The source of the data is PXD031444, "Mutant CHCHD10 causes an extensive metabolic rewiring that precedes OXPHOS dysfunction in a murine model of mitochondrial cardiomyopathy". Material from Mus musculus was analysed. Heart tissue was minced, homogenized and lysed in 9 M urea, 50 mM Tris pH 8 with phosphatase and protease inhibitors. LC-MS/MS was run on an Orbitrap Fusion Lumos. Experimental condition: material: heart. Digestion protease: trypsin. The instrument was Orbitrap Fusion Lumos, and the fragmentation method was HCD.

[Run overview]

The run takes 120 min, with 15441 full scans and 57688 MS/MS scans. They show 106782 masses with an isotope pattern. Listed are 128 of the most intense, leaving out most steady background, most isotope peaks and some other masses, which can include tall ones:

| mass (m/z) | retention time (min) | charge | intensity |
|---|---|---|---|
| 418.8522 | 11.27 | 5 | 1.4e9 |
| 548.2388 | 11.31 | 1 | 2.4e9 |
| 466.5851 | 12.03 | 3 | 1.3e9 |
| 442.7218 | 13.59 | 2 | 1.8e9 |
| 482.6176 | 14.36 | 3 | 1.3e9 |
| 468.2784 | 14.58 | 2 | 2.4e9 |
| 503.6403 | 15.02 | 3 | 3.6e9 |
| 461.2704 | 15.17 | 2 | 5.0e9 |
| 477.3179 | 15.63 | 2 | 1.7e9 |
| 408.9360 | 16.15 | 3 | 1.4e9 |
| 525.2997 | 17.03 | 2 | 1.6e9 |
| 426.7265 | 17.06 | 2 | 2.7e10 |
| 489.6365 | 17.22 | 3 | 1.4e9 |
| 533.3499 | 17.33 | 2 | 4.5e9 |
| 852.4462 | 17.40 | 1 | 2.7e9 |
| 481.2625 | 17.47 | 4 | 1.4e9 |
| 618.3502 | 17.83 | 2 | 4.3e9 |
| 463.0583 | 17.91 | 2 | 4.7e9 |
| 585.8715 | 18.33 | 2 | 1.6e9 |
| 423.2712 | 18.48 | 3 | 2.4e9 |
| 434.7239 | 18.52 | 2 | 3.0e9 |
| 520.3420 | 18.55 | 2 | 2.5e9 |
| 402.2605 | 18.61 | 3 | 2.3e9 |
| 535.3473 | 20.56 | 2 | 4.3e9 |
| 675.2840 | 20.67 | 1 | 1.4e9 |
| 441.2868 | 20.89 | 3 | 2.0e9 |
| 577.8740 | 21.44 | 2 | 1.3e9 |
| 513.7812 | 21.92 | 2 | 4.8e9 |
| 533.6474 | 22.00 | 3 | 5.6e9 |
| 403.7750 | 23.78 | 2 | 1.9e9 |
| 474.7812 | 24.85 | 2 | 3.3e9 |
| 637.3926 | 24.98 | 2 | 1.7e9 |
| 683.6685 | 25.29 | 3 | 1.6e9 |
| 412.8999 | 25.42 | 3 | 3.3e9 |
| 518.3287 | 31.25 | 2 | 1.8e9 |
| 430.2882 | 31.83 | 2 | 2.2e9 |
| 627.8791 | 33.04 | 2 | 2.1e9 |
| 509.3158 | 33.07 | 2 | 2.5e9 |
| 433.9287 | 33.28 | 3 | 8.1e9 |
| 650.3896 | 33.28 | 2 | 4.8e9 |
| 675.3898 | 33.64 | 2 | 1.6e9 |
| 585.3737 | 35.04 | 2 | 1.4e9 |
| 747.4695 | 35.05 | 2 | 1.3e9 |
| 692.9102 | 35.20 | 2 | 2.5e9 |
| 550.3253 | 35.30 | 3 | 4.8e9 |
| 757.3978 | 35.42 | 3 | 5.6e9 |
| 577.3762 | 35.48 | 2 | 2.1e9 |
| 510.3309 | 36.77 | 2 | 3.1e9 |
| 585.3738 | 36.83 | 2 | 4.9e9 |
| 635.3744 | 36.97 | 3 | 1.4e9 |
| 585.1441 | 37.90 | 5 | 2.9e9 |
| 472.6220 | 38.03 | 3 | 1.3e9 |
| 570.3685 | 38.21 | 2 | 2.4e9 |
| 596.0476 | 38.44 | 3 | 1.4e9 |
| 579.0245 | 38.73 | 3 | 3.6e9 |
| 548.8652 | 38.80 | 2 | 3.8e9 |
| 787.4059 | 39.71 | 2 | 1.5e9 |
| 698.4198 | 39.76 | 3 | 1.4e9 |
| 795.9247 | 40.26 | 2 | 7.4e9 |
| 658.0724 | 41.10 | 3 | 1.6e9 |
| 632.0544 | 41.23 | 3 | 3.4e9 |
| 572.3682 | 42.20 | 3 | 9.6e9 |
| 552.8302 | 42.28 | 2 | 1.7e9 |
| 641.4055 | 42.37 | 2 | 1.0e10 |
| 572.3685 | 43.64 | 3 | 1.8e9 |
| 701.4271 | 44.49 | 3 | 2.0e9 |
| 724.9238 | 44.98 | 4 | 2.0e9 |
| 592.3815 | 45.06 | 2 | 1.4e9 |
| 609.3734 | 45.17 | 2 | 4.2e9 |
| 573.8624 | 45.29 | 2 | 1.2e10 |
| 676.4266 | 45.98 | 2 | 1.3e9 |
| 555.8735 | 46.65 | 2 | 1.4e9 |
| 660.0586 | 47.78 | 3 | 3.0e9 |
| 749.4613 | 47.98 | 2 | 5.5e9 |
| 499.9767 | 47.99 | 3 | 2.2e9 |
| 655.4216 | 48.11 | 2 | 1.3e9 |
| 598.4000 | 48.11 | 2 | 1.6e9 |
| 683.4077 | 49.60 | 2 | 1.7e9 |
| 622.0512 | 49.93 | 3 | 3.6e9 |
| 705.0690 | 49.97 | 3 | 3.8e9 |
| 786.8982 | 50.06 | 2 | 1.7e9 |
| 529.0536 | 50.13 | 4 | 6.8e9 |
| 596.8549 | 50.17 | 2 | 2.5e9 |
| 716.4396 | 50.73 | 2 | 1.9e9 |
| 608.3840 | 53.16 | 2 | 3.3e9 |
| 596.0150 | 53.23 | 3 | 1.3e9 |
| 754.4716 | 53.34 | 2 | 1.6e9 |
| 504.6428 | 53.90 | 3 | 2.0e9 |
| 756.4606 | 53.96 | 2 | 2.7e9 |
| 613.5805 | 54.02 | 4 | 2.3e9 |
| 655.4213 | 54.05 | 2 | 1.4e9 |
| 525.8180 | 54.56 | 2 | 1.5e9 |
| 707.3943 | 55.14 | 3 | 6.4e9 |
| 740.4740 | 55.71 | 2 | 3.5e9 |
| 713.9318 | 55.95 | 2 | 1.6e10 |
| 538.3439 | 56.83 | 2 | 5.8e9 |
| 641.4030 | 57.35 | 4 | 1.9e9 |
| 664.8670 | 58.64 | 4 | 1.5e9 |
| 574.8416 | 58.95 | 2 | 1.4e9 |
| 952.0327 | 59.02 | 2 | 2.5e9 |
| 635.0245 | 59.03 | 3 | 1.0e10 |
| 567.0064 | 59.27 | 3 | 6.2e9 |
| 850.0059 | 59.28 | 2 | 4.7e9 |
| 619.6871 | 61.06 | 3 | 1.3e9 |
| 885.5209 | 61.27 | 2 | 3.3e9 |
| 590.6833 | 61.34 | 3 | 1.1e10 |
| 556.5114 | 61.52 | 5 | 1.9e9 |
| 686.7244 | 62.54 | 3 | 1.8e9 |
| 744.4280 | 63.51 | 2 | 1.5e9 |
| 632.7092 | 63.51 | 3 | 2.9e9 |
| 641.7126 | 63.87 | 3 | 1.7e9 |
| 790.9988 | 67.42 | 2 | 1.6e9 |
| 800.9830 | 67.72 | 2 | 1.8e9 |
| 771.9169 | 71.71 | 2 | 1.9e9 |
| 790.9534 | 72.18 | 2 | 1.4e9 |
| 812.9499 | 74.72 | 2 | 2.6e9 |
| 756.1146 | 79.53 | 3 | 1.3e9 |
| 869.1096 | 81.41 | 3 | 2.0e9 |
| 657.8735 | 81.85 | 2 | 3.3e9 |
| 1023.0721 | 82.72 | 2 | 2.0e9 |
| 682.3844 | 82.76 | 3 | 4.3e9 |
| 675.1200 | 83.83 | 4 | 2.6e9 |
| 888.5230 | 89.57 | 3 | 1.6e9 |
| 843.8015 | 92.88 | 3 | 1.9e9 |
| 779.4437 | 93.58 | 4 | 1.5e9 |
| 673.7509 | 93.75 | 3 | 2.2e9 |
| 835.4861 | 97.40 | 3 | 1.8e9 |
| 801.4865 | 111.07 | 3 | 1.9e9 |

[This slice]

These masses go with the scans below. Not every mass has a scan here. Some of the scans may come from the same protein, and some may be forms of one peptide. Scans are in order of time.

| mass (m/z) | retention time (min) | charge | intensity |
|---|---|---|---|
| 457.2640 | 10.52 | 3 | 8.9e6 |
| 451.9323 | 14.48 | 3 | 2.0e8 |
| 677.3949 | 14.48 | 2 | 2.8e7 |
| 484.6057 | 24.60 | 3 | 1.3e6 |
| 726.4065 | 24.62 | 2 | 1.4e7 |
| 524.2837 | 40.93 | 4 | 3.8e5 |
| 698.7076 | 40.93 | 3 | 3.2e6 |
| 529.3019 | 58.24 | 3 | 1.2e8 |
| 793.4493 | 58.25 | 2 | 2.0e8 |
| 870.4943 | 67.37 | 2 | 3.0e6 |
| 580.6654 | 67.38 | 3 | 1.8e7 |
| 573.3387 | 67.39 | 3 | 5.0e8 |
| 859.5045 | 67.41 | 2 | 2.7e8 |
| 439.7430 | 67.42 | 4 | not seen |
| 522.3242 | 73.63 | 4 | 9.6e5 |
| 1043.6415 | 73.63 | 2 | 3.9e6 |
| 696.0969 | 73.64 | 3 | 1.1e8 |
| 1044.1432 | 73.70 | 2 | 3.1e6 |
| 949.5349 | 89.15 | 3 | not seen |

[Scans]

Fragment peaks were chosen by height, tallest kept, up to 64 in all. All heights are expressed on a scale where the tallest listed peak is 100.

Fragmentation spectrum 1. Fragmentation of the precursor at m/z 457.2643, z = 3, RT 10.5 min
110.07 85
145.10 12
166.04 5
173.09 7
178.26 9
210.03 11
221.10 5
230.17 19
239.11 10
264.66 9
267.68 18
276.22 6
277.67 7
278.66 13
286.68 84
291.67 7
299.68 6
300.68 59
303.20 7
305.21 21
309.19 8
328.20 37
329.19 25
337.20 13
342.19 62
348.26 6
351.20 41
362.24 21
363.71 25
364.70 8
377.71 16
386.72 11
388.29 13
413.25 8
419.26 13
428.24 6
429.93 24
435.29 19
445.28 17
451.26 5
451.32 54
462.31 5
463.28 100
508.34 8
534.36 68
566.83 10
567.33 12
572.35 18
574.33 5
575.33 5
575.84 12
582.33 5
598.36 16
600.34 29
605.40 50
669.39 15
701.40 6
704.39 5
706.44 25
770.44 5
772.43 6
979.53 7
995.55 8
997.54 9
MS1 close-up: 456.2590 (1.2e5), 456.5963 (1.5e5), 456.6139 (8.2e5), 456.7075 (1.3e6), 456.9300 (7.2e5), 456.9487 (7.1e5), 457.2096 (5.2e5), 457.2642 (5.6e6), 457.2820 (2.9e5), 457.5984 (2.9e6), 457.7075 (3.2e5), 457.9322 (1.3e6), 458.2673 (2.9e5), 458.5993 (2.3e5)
Leading candidate: [TMTpro]-GTHTAM[Oxidation]K[TMTpro] 99%
Identified fragments: imm(H) (110.07); int. TA-CO (145.10); int. TA (173.09); int. TH-H2O (221.10); int. TH (239.11); y(2)-CH4SO^2 (267.68); b(3)-H2O^2 (291.67); y(2)^2 (299.68); b(3)^2 (300.68); whole tag (305.21); b(4)-H2O^2 (342.19); b(4)^2 (351.20); b(1) (362.24); b(5)-H2O^2 (377.71); b(5)^2 (386.72); a(2) (435.29); b(2)-H2O (445.28); parent-H2O^3 (451.26); y(1) (451.32); b(2) (463.28); y(2)-CH4SO (534.36); a(3) (572.35); b(3)-H2O (582.33); y(2) (598.36); b(3) (600.34); y(3)-CH4SO (605.40); y(3) (669.39); b(4) (701.40); y(4)-CH4SO (706.44); y(4) (770.44); b(5) (772.43)

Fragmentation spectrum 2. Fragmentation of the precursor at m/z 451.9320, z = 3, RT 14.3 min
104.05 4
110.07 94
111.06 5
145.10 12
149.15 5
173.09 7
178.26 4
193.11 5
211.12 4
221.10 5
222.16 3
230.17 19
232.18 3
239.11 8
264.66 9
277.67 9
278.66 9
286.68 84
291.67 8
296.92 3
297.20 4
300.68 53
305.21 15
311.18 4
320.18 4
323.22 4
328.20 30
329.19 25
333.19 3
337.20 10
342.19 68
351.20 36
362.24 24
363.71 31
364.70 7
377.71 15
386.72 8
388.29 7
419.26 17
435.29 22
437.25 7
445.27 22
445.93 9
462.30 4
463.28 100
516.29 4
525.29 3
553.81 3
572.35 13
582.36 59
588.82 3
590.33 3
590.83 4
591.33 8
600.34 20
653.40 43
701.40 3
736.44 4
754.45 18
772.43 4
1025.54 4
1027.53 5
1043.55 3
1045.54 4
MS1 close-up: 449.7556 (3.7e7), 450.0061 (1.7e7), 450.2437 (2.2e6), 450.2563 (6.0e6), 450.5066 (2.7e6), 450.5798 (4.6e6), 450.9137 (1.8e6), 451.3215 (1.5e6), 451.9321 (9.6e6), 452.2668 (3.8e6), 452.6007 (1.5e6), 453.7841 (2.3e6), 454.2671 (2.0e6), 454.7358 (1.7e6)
Compared with scan 1, this peptide measures about 16.00 Da lighter. The peaks in common include that scan's b(1), b(2), b(3), b(3)^2, b(4), b(4)^2, b(5) and b(5)^2. Shifted by that mass: that scan's y(2) to 582.36, y(3) to 653.40, y(4) to 754.45.
Leading candidate: [TMTpro]-GTHTAMK[TMTpro] 98%
Identified fragments: imm(M) (104.05); imm(H) (110.07); int. TA-CO (145.10); int. TA (173.09); int. TH-CO (211.12); int. TH-H2O (221.10); int. TH (239.11); b(3)-H2O^2 (291.67); b(3)^2 (300.68); whole tag (305.21); b(4)-H2O^2 (342.19); b(4)^2 (351.20); b(1) (362.24); b(5)-H2O^2 (377.71); b(5)^2 (386.72); a(2) (435.29); y(5)-H2O^2 (437.25); b(2)-H2O (445.27); parent-H2O^3 (445.93); b(2) (463.28); a(3) (572.35); y(2) (582.36); b(3) (600.34); y(3) (653.40); b(4) (701.40); y(4)-H2O (736.44); y(4) (754.45); b(5) (772.43)

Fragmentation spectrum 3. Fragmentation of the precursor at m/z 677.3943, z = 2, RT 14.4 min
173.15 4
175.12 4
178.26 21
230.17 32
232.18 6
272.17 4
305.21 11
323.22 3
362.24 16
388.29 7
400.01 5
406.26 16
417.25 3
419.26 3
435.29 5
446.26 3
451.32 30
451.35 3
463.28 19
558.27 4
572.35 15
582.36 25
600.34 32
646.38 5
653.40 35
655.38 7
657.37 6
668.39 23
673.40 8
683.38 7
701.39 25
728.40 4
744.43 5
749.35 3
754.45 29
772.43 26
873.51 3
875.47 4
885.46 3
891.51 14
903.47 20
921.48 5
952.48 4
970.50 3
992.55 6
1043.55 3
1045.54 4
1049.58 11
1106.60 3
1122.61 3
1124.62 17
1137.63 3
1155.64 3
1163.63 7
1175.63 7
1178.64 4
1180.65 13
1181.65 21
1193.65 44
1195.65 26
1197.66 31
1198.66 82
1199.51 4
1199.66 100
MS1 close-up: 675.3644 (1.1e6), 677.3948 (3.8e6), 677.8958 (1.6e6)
Same neutral mass as scan 2, at another charge and at about the same time. The peaks in common include that scan's b(1), b(2), b(3), b(4), b(5), y(2), y(3) and y(4).
Leading candidate: [TMTpro]-GTHTAMK[TMTpro] 99%
Identified fragments: whole tag (305.21); b(1) (362.24); a(2) (435.29); y(5)^2 (446.26); y(1) (451.32); b(2) (463.28); a(3) (572.35); y(2) (582.36); b(3) (600.34); y(3) (653.40); parent-H2O^2 (668.39); a(4) (673.40); b(4)-H2O (683.38); b(4) (701.39); a(5) (744.43); y(4) (754.45); b(5) (772.43); a(6) (875.47); b(6)-H2O (885.46); y(5) (891.51); b(6) (903.47); y(6) (992.55)

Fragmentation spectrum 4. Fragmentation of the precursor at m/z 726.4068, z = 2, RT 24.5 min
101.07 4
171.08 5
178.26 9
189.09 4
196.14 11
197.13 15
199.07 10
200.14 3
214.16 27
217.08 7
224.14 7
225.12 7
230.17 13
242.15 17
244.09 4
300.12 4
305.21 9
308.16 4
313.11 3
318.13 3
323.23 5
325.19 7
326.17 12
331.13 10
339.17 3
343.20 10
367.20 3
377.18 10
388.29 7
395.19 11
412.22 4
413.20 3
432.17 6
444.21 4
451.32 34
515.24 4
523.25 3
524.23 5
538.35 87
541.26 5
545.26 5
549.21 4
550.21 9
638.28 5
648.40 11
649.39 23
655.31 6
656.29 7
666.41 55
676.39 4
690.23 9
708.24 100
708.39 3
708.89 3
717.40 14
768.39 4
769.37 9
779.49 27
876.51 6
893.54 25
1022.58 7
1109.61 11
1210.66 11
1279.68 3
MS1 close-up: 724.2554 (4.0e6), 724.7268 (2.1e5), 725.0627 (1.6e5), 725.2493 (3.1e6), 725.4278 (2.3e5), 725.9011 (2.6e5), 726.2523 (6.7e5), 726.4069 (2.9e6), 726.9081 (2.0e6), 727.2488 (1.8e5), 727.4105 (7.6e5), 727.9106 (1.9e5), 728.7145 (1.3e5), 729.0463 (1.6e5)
Leading candidate: QLTSENLQSK[TMTpro] 99%
Identified fragments: a(1) (101.07); int. TS-H2O (171.08); int. TS (189.09); int. SE-H2O (199.07); a(2) (214.16); int. SE (217.08); b(2)-H2O (224.14); b(2)-NH3 (225.12); b(2) (242.15); int. EN (244.09); int. TSE-H2O (300.12); whole tag (305.21); int. SEN-H2O (313.11); int. TSE (318.13); b(3)-H2O (325.19); b(3)-NH3 (326.17); int. SEN (331.13); b(3) (343.20); b(4)-H2O (412.22); b(4)-NH3 (413.20); int. TSEN (432.17); int. SENL (444.21); y(1) (451.32); y(2) (538.35); b(5)-H2O (541.26); y(3)-H2O (648.40); y(3)-NH3 (649.39); b(6)-H2O (655.31); b(6)-NH3 (656.29); y(3) (666.41); parent-H2O^2 (717.40); b(7)-H2O (768.39); b(7)-NH3 (769.37); y(4) (779.49); y(5)-NH3 (876.51); y(5) (893.54); y(6) (1022.58); y(7) (1109.61); y(8) (1210.66)

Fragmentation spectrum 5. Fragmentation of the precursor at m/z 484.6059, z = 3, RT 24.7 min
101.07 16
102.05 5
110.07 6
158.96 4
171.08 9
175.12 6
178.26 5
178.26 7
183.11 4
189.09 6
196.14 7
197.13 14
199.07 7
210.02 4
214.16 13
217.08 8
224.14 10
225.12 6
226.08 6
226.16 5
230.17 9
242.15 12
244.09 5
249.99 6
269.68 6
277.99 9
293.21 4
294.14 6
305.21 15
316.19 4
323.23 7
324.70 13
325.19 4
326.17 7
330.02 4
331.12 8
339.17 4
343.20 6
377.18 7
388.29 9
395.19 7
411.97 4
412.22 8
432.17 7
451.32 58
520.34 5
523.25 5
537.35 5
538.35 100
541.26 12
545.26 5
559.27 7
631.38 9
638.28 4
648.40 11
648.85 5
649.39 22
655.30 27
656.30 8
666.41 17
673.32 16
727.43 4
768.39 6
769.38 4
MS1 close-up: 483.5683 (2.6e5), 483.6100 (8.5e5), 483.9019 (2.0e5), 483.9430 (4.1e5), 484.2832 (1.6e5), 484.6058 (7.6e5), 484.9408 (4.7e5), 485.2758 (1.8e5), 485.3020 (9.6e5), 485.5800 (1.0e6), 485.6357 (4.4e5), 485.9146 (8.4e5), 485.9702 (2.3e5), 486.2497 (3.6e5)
The same neutral mass as scan 4, in a different charge state and at about the same time. Shared peaks include scan 4's b(2), b(3), y(1), y(2) and y(3).
Leading candidate: QLTSENLQSK[TMTpro] 99%
Identified fragments: a(1) (101.07); imm(E) (102.05); int. TS-H2O (171.08); int. TS (189.09); int. SE-H2O (199.07); a(2) (214.16); int. SE (217.08); b(2)-H2O (224.14); b(2)-NH3 (225.12); int. EN-H2O (226.08); y(1)^2 (226.16); b(2) (242.15); int. EN (244.09); y(2)^2 (269.68); whole tag (305.21); y(3)-H2O^2 (324.70); b(3)-H2O (325.19); b(3)-NH3 (326.17); int. SEN (331.12); b(3) (343.20); b(4)-H2O (412.22); int. TSEN (432.17); y(1) (451.32); y(2)-H2O (520.34); y(2) (538.35); b(5)-H2O (541.26); b(5) (559.27); y(3)-H2O (648.40); y(3)-NH3 (649.39); b(6)-H2O (655.30); b(6)-NH3 (656.30); y(3) (666.41); b(6) (673.32); b(7)-H2O (768.39); b(7)-NH3 (769.38)

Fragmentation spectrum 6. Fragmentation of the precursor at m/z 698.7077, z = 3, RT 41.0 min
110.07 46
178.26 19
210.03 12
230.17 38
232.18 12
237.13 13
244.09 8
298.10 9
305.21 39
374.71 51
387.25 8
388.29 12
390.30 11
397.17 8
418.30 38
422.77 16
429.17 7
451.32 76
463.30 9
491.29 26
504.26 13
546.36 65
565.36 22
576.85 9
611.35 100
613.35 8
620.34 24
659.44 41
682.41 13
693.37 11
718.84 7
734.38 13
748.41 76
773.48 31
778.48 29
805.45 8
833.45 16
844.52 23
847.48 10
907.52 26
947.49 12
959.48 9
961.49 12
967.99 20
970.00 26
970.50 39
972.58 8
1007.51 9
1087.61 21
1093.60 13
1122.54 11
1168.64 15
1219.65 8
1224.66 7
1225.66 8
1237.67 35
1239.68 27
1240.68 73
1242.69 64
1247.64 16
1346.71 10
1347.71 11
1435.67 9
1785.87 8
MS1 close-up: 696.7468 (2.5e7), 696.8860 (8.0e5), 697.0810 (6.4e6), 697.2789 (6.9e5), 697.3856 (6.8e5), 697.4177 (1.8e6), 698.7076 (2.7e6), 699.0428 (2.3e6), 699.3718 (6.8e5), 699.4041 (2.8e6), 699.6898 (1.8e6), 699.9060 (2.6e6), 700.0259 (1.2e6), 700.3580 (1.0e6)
Leading candidate: [TMTpro]-LQINAQN[Deamidated]C[Carbamidomethyl]VHC[Carbamidomethyl]K[TMTpro] 99%
Identified fragments: imm(H) (110.07); int. VH (237.13); int. QN[Deamidated] (244.09); int. HC[Carbamidomethyl] (298.10); whole tag (305.21); y(3)^2 (374.71); a(1) (390.30); int. C[Carbamidomethyl]VH (397.17); b(1) (418.30); int. NAQN[Deamidated] (429.17); y(1) (451.32); y(5)^2 (504.26); b(2) (546.36); y(2) (611.35); b(3) (659.44); y(3) (748.41); b(4) (773.48); b(5) (844.52); y(4) (847.48); b(6) (972.58); y(5) (1007.51); b(7) (1087.61); y(6) (1122.54); a(8) (1219.65); b(8) (1247.64); b(9) (1346.71); b(9) M+1 (1347.71); y(9) (1435.67)

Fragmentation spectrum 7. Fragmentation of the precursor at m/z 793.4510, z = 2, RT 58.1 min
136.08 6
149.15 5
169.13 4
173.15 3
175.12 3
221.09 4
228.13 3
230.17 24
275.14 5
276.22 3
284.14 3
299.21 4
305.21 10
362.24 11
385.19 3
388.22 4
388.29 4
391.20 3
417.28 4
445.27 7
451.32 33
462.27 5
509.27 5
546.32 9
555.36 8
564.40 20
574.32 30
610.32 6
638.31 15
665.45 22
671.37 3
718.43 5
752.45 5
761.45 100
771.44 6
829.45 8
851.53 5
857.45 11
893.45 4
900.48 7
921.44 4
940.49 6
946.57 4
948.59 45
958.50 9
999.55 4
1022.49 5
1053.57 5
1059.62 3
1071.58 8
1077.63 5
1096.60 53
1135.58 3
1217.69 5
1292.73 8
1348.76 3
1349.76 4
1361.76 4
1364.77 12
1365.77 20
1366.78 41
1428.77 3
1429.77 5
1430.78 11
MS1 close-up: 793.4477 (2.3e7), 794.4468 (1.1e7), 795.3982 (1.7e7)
Leading candidate: [TMTpro]-GM[Oxidation]EPWTLK[TMTpro] 99%
Identified fragments: whole tag (305.21); b(1) (362.24); int. PWT (385.19); b(2)-CH4SO (445.27); y(1) (451.32); b(2) (509.27); y(2) (564.40); b(3)-CH4SO (574.32); a(3) (610.32); b(3) (638.31); y(3) (665.45); b(4)-CH4SO (671.37); parent-CH4SO^2 (761.45); y(4) (851.53); b(5)-CH4SO (857.45); a(5) (893.45); b(5) (921.44); y(5) (948.59); b(6)-CH4SO (958.50); b(6) (1022.49); y(6)-H2O (1059.62); b(7)-CH4SO (1071.58); y(6) (1077.63); b(7) (1135.58)

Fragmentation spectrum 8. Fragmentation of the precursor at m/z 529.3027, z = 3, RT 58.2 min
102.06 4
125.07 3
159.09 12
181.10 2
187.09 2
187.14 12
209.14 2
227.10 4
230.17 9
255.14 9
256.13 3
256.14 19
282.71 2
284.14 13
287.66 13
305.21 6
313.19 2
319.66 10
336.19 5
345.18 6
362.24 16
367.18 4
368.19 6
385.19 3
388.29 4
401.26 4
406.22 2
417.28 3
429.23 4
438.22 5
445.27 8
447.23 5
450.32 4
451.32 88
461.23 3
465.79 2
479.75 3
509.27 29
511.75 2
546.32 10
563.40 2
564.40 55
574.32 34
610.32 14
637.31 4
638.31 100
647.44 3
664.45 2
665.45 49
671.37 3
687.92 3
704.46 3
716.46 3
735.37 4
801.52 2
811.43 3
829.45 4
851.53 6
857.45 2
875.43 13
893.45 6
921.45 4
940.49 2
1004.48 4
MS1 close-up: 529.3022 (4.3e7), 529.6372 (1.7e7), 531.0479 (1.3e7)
Same neutral mass as scan 7, at another charge and at about the same time. Recurring here: that scan's b(1), b(2), b(3), b(5), y(1), y(2), y(3) and y(4).
Leading candidate: [TMTpro]-GM[Oxidation]EPWTLK[TMTpro] 99%
Identified fragments: imm(E) (102.06); imm(W) (159.09); int. EP (227.10); int. PW-CO (256.14); y(2)^2 (282.71); int. PW (284.14); whole tag (305.21); b(1) (362.24); int. PWT-H2O (367.18); int. PWT (385.19); b(2)-CH4SO (445.27); y(1) (451.32); y(5)-H2O^2 (465.79); b(2) (509.27); y(2) (564.40); b(3)-CH4SO (574.32); a(3) (610.32); b(3) (638.31); y(3)-H2O (647.44); y(3) (665.45); b(4)-CH4SO (671.37); b(4) (735.37); y(4) (851.53); b(5)-CH4SO (857.45); b(5) (921.45); b(6)-H2O (1004.48)

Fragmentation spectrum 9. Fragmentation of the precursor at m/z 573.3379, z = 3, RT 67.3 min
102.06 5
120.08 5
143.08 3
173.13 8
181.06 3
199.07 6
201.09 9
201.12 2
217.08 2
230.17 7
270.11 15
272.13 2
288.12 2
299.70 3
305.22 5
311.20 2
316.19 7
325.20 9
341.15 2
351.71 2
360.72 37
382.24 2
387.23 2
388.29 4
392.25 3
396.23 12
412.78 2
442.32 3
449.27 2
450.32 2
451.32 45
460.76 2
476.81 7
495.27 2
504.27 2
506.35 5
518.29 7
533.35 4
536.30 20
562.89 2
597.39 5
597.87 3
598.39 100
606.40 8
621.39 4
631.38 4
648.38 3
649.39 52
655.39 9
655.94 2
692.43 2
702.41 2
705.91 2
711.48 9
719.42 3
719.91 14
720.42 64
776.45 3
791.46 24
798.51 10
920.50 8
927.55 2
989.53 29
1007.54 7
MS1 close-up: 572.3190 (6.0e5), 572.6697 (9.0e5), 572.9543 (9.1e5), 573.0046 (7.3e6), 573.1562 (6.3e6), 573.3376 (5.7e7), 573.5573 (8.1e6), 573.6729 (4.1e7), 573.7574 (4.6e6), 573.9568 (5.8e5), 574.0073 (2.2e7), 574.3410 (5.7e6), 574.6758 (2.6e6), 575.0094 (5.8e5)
Leading candidate: [TMTpro]-SGSLAAESIFK[TMTpro] 99%
Identified fragments: imm(E) (102.06); imm(F) (120.08); int. AA (143.08); int. SL-CO (173.13); int. ES-H2O (199.07); int. AE (201.09); int. SL (201.12); int. ES (217.08); int. AES-H2O (270.11); int. AAE (272.13); int. AES (288.12); y(2)^2 (299.70); whole tag (305.22); b(1) (392.25); b(2) (449.27); y(1) (451.32); b(3)-H2O (518.29); b(3) (536.30); y(2) (598.39); a(4) (621.39); b(4)-H2O (631.38); b(4) (649.39); a(5) (692.43); b(5)-H2O (702.41); y(3) (711.48); b(5) (720.42); b(6) (791.46); y(4) (798.51); b(7) (920.50); y(5) (927.55); b(8)-H2O (989.53); b(8) (1007.54)

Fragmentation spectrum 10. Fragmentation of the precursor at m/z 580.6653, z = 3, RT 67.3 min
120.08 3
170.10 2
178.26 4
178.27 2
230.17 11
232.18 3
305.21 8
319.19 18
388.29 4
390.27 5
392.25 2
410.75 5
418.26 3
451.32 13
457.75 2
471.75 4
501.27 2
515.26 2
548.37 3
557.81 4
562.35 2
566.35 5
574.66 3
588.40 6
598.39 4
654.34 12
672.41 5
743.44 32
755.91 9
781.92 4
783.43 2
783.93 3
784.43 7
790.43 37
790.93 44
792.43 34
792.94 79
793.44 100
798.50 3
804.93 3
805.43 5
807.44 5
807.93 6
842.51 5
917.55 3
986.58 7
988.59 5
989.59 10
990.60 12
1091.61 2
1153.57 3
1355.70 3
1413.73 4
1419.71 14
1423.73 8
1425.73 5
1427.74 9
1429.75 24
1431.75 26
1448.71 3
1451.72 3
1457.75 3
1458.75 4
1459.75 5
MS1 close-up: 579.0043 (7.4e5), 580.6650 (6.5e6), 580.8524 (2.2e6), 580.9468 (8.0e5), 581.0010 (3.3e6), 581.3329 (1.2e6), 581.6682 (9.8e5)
Leading candidate: [TMTpro]-SGSLAAESIFK[TMTpro] + a sodium ion in place of a proton (+21.982 Da) (site open) 40%
Identified fragments: imm(F) (120.08); whole tag (305.21); b(1) (392.25); y(1) (451.32); parent-H2O^3 (574.66); y(2) (598.39); y(4) (798.50); y(7) (1091.61)

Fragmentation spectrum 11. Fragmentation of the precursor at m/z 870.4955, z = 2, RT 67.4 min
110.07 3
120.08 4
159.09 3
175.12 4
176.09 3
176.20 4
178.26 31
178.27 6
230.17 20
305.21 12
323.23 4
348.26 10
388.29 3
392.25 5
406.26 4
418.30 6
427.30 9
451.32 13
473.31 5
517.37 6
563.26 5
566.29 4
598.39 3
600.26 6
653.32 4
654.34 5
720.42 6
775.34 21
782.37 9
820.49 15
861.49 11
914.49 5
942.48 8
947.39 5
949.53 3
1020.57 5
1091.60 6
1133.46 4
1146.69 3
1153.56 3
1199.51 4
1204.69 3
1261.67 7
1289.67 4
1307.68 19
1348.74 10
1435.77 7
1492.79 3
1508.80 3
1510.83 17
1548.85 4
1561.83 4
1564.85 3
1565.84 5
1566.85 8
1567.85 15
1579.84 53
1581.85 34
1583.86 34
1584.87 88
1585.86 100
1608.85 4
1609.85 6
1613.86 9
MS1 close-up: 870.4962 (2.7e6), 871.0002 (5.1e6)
Leading candidate: [TMTpro]-SGSLAAESIFK[TMTpro] plus a sodium ion in place of a proton (+21.982 Da), site not determined 40%
Identified fragments: imm(F) (120.08); whole tag (305.21); b(1) (392.25); y(1) (451.32); y(2) (598.39); b(5) (720.42); parent-H2O^2 (861.49); a(7) (914.49); b(7) (942.48); y(5) (949.53); y(6) (1020.57); y(7) (1091.60); y(8) (1204.69); a(10) (1261.67); b(10) (1289.67); y(10) (1348.74)

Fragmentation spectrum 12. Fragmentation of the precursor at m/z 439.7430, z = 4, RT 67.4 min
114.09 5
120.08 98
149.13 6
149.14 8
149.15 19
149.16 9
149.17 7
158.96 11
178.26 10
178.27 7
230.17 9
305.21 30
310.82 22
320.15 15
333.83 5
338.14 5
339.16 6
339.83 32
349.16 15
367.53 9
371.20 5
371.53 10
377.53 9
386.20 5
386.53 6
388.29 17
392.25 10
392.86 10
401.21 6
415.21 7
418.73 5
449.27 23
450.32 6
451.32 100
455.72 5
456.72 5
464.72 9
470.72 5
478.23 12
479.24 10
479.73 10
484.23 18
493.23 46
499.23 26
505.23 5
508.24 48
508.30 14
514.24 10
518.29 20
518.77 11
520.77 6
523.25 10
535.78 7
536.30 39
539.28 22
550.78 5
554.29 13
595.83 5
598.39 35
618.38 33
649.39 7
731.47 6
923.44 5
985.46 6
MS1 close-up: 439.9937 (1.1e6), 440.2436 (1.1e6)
Compared with scan 9, this peptide measures about 37.95 Da heavier. Recurring here: that scan's b(1), b(2), b(3), b(4), y(1) and y(2).
Leading candidate: [TMTpro]-SGSLAAESIFK[TMTpro] and a calcium ion in place of two protons (+37.947 Da), position not fixed by the fragments 90%
Identified fragments: imm(F) (120.08); whole tag (305.21); b(1) (392.25); b(2) (449.27); y(1) (451.32); a(3) (508.30); b(3)-H2O (518.29); y(6)^2 (518.77); b(3) (536.30); y(7)^2 (554.29); y(2) (598.39); b(4) (649.39)

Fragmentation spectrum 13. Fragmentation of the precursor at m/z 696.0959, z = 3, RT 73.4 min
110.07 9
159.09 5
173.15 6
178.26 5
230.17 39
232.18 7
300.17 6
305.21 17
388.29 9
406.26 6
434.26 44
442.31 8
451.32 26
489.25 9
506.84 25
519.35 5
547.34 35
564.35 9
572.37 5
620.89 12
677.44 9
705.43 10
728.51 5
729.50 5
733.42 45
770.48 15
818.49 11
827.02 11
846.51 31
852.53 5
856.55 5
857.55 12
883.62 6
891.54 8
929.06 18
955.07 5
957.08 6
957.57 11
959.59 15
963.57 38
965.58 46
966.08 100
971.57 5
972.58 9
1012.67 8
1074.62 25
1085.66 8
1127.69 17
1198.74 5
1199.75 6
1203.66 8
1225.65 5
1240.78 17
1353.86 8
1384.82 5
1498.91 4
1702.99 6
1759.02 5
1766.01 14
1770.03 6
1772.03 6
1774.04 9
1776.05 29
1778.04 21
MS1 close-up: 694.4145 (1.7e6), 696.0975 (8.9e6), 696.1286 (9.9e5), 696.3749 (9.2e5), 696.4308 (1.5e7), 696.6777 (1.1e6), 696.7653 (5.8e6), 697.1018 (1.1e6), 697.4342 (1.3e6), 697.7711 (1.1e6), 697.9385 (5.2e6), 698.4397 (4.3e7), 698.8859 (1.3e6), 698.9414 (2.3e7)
Leading candidate: [TMTpro]-ELWIIDEK[TMTpro]K[TMTpro] 99%
Identified fragments: imm(W) (159.09); int. LW (300.17); whole tag (305.21); a(1) (406.26); b(1) (434.26); y(2)^2 (442.31); y(1) (451.32); y(3)^2 (506.84); a(2) (519.35); b(2) (547.34); y(4)^2 (564.35); y(5)^2 (620.89); y(6)^2 (677.44); a(3) (705.43); b(3) (733.42); y(7)^2 (770.48); b(8)^2 (818.49); y(8)^2 (827.02); b(4) (846.51); y(2) (883.62); b(5) (959.59); y(3) (1012.67); b(6) (1074.62); y(4) (1127.69); b(7) (1203.66); y(5) (1240.78); y(6) (1353.86)

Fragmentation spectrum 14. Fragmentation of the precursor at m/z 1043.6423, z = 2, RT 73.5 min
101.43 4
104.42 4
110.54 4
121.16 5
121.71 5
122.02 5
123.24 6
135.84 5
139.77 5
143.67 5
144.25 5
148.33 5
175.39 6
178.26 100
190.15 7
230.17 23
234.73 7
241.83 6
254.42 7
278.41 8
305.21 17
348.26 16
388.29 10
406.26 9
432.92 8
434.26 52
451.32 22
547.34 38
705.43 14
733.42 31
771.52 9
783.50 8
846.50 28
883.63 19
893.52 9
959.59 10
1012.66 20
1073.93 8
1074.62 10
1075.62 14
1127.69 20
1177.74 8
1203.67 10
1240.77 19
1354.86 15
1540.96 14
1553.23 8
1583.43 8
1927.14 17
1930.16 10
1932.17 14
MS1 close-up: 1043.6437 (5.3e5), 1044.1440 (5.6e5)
Same neutral mass as scan 13, in a different charge state and at about the same time. Shared peaks include that scan's b(4), b(5), b(6), y(1), y(2), y(3), y(4) and y(5).
Leading candidate: [TMTpro]-ELWIIDEK[TMTpro]K[TMTpro] 99%
Identified fragments: whole tag (305.21); a(1) (406.26); b(1) (434.26); y(1) (451.32); b(2) (547.34); a(3) (705.43); b(3) (733.42); b(4) (846.50); y(2) (883.63); b(5) (959.59); y(3) (1012.66); b(6) (1074.62); y(4) (1127.69); y(5) (1240.77)

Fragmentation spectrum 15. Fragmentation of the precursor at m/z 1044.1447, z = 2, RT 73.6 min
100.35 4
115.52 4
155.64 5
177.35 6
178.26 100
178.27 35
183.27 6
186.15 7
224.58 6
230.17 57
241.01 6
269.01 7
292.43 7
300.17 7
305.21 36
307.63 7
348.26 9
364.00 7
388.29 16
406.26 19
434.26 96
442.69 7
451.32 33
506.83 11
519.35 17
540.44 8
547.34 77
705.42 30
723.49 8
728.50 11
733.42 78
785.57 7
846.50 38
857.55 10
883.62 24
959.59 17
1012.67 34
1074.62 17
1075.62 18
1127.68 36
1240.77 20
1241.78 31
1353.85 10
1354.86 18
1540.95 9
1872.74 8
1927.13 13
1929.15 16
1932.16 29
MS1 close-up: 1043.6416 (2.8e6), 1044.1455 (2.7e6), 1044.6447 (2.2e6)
Leading candidate: [TMTpro]-ELWIIDEK[TMTpro]K[TMTpro] via the M+1 peak 99%
Identified fragments: int. LW (300.17); whole tag (305.21); a(1) (406.26); b(1) (434.26); y(1) (451.32); a(2) (519.35); b(2) (547.34); a(3) (705.42); b(3) (733.42); b(4) (846.50); y(2) (883.62); b(5) (959.59); y(3) (1012.67); b(6) (1074.62); b(6) M+1 (1075.62); y(4) (1127.68); y(5) (1240.77); y(5) M+1 (1241.78); y(6) (1353.85); y(6) M+1 (1354.86)

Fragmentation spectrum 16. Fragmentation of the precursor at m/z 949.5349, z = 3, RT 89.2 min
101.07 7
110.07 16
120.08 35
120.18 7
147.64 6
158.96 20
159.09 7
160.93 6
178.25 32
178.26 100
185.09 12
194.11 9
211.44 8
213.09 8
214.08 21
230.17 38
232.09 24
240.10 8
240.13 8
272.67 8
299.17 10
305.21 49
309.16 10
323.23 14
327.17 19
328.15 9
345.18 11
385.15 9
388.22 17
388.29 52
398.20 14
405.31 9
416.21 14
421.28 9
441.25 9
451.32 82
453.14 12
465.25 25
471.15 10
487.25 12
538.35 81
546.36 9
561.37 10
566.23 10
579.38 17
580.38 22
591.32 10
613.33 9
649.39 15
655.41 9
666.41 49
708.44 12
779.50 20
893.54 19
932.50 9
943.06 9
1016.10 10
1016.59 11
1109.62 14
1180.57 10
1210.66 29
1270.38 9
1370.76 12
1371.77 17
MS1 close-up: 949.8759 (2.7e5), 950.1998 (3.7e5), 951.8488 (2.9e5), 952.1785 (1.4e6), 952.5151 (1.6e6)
Compared with scan 4, this peptide measures about 1394.78 Da heavier. Shared peaks include scan 4's y(1), y(2), y(3), y(4), y(5), y(7) and y(8).
Leading candidate: SGSLAAESIFK[TMTpro]QLTSENLQSK[TMTpro] 99%
Identified fragments: imm(Q) (101.07); imm(F) (120.08); b(3)-H2O (214.08); b(3) (232.09); whole tag (305.21); b(4)-H2O (327.17); b(4) (345.18); a(5) (388.22); b(5)-H2O (398.20); b(5) (416.21); y(1) (451.32); b(6) (487.25); y(2) (538.35); int. K[TMTpro]Q (561.37); int. FK[TMTpro] (580.38); y(3)-NH3 (649.39); y(3) (666.41); int. FK[TMTpro]Q (708.44); y(4) (779.50); y(5) (893.54); y(12)^2 (1016.10); y(7) (1109.62); y(8) (1210.66); y(20)-NH3^2 (1371.77)

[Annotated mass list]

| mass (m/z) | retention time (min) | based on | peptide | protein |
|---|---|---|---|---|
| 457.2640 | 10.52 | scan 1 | [TMTpro]-GTHTAM[Oxidation]K[TMTpro] | Etfdh |
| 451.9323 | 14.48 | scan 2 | [TMTpro]-GTHTAMK[TMTpro] | Etfdh |
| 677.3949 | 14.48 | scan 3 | [TMTpro]-GTHTAMK[TMTpro] | Etfdh |
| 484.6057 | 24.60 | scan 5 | QLTSENLQSK[TMTpro] | Etfdh |
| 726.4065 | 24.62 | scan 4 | QLTSENLQSK[TMTpro] | Etfdh |
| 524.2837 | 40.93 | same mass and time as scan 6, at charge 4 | [TMTpro]-LQINAQN[Deamidated]C[Carbamidomethyl]VHC[Carbamidomethyl]K[TMTpro] | Etfdh |
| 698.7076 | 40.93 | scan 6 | [TMTpro]-LQINAQN[Deamidated]C[Carbamidomethyl]VHC[Carbamidomethyl]K[TMTpro] | Etfdh |
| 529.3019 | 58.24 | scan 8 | [TMTpro]-GM[Oxidation]EPWTLK[TMTpro] | Etfdh |
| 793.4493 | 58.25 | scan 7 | [TMTpro]-GM[Oxidation]EPWTLK[TMTpro] | Etfdh |
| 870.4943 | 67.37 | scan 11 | [TMTpro]-SGSLAAESIFK[TMTpro] and a sodium ion in place of a proton (+21.982 Da), position not fixed by the fragments (only a guess) | Etfdh, if the peptide is right |
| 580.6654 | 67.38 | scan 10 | [TMTpro]-SGSLAAESIFK[TMTpro] + a sodium ion in place of a proton (+21.982 Da) (site open) (only a guess) | Etfdh, if the peptide is right |
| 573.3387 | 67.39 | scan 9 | [TMTpro]-SGSLAAESIFK[TMTpro] | Etfdh |
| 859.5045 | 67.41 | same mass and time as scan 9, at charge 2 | [TMTpro]-SGSLAAESIFK[TMTpro] | Etfdh |
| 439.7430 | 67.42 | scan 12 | [TMTpro]-SGSLAAESIFK[TMTpro] + a calcium ion in place of two protons (+37.947 Da) (site open) | Etfdh |
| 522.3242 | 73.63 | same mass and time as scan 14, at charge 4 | [TMTpro]-ELWIIDEK[TMTpro]K[TMTpro] | Etfdh |
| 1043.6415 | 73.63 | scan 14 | [TMTpro]-ELWIIDEK[TMTpro]K[TMTpro] | Etfdh |
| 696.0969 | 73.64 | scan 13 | [TMTpro]-ELWIIDEK[TMTpro]K[TMTpro] | Etfdh |
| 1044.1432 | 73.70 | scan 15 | [TMTpro]-ELWIIDEK[TMTpro]K[TMTpro] via the M+1 peak | Etfdh |
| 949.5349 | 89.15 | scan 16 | SGSLAAESIFK[TMTpro]QLTSENLQSK[TMTpro] | Etfdh |

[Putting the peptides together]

- Scans 1, 2, 3, 4, 5, 6, 7, 8, 9, 12, 13, 14, 15 and 16: 7 peptides of Electron transfer flavoprotein-ubiquinone oxidoreductase, mitochondrial (Etfdh, Q921G7). These scans cover residues 276-284, 398-425, 479-486 and 578-589 of its 616 residues. Scans 10 and 11 may belong here too.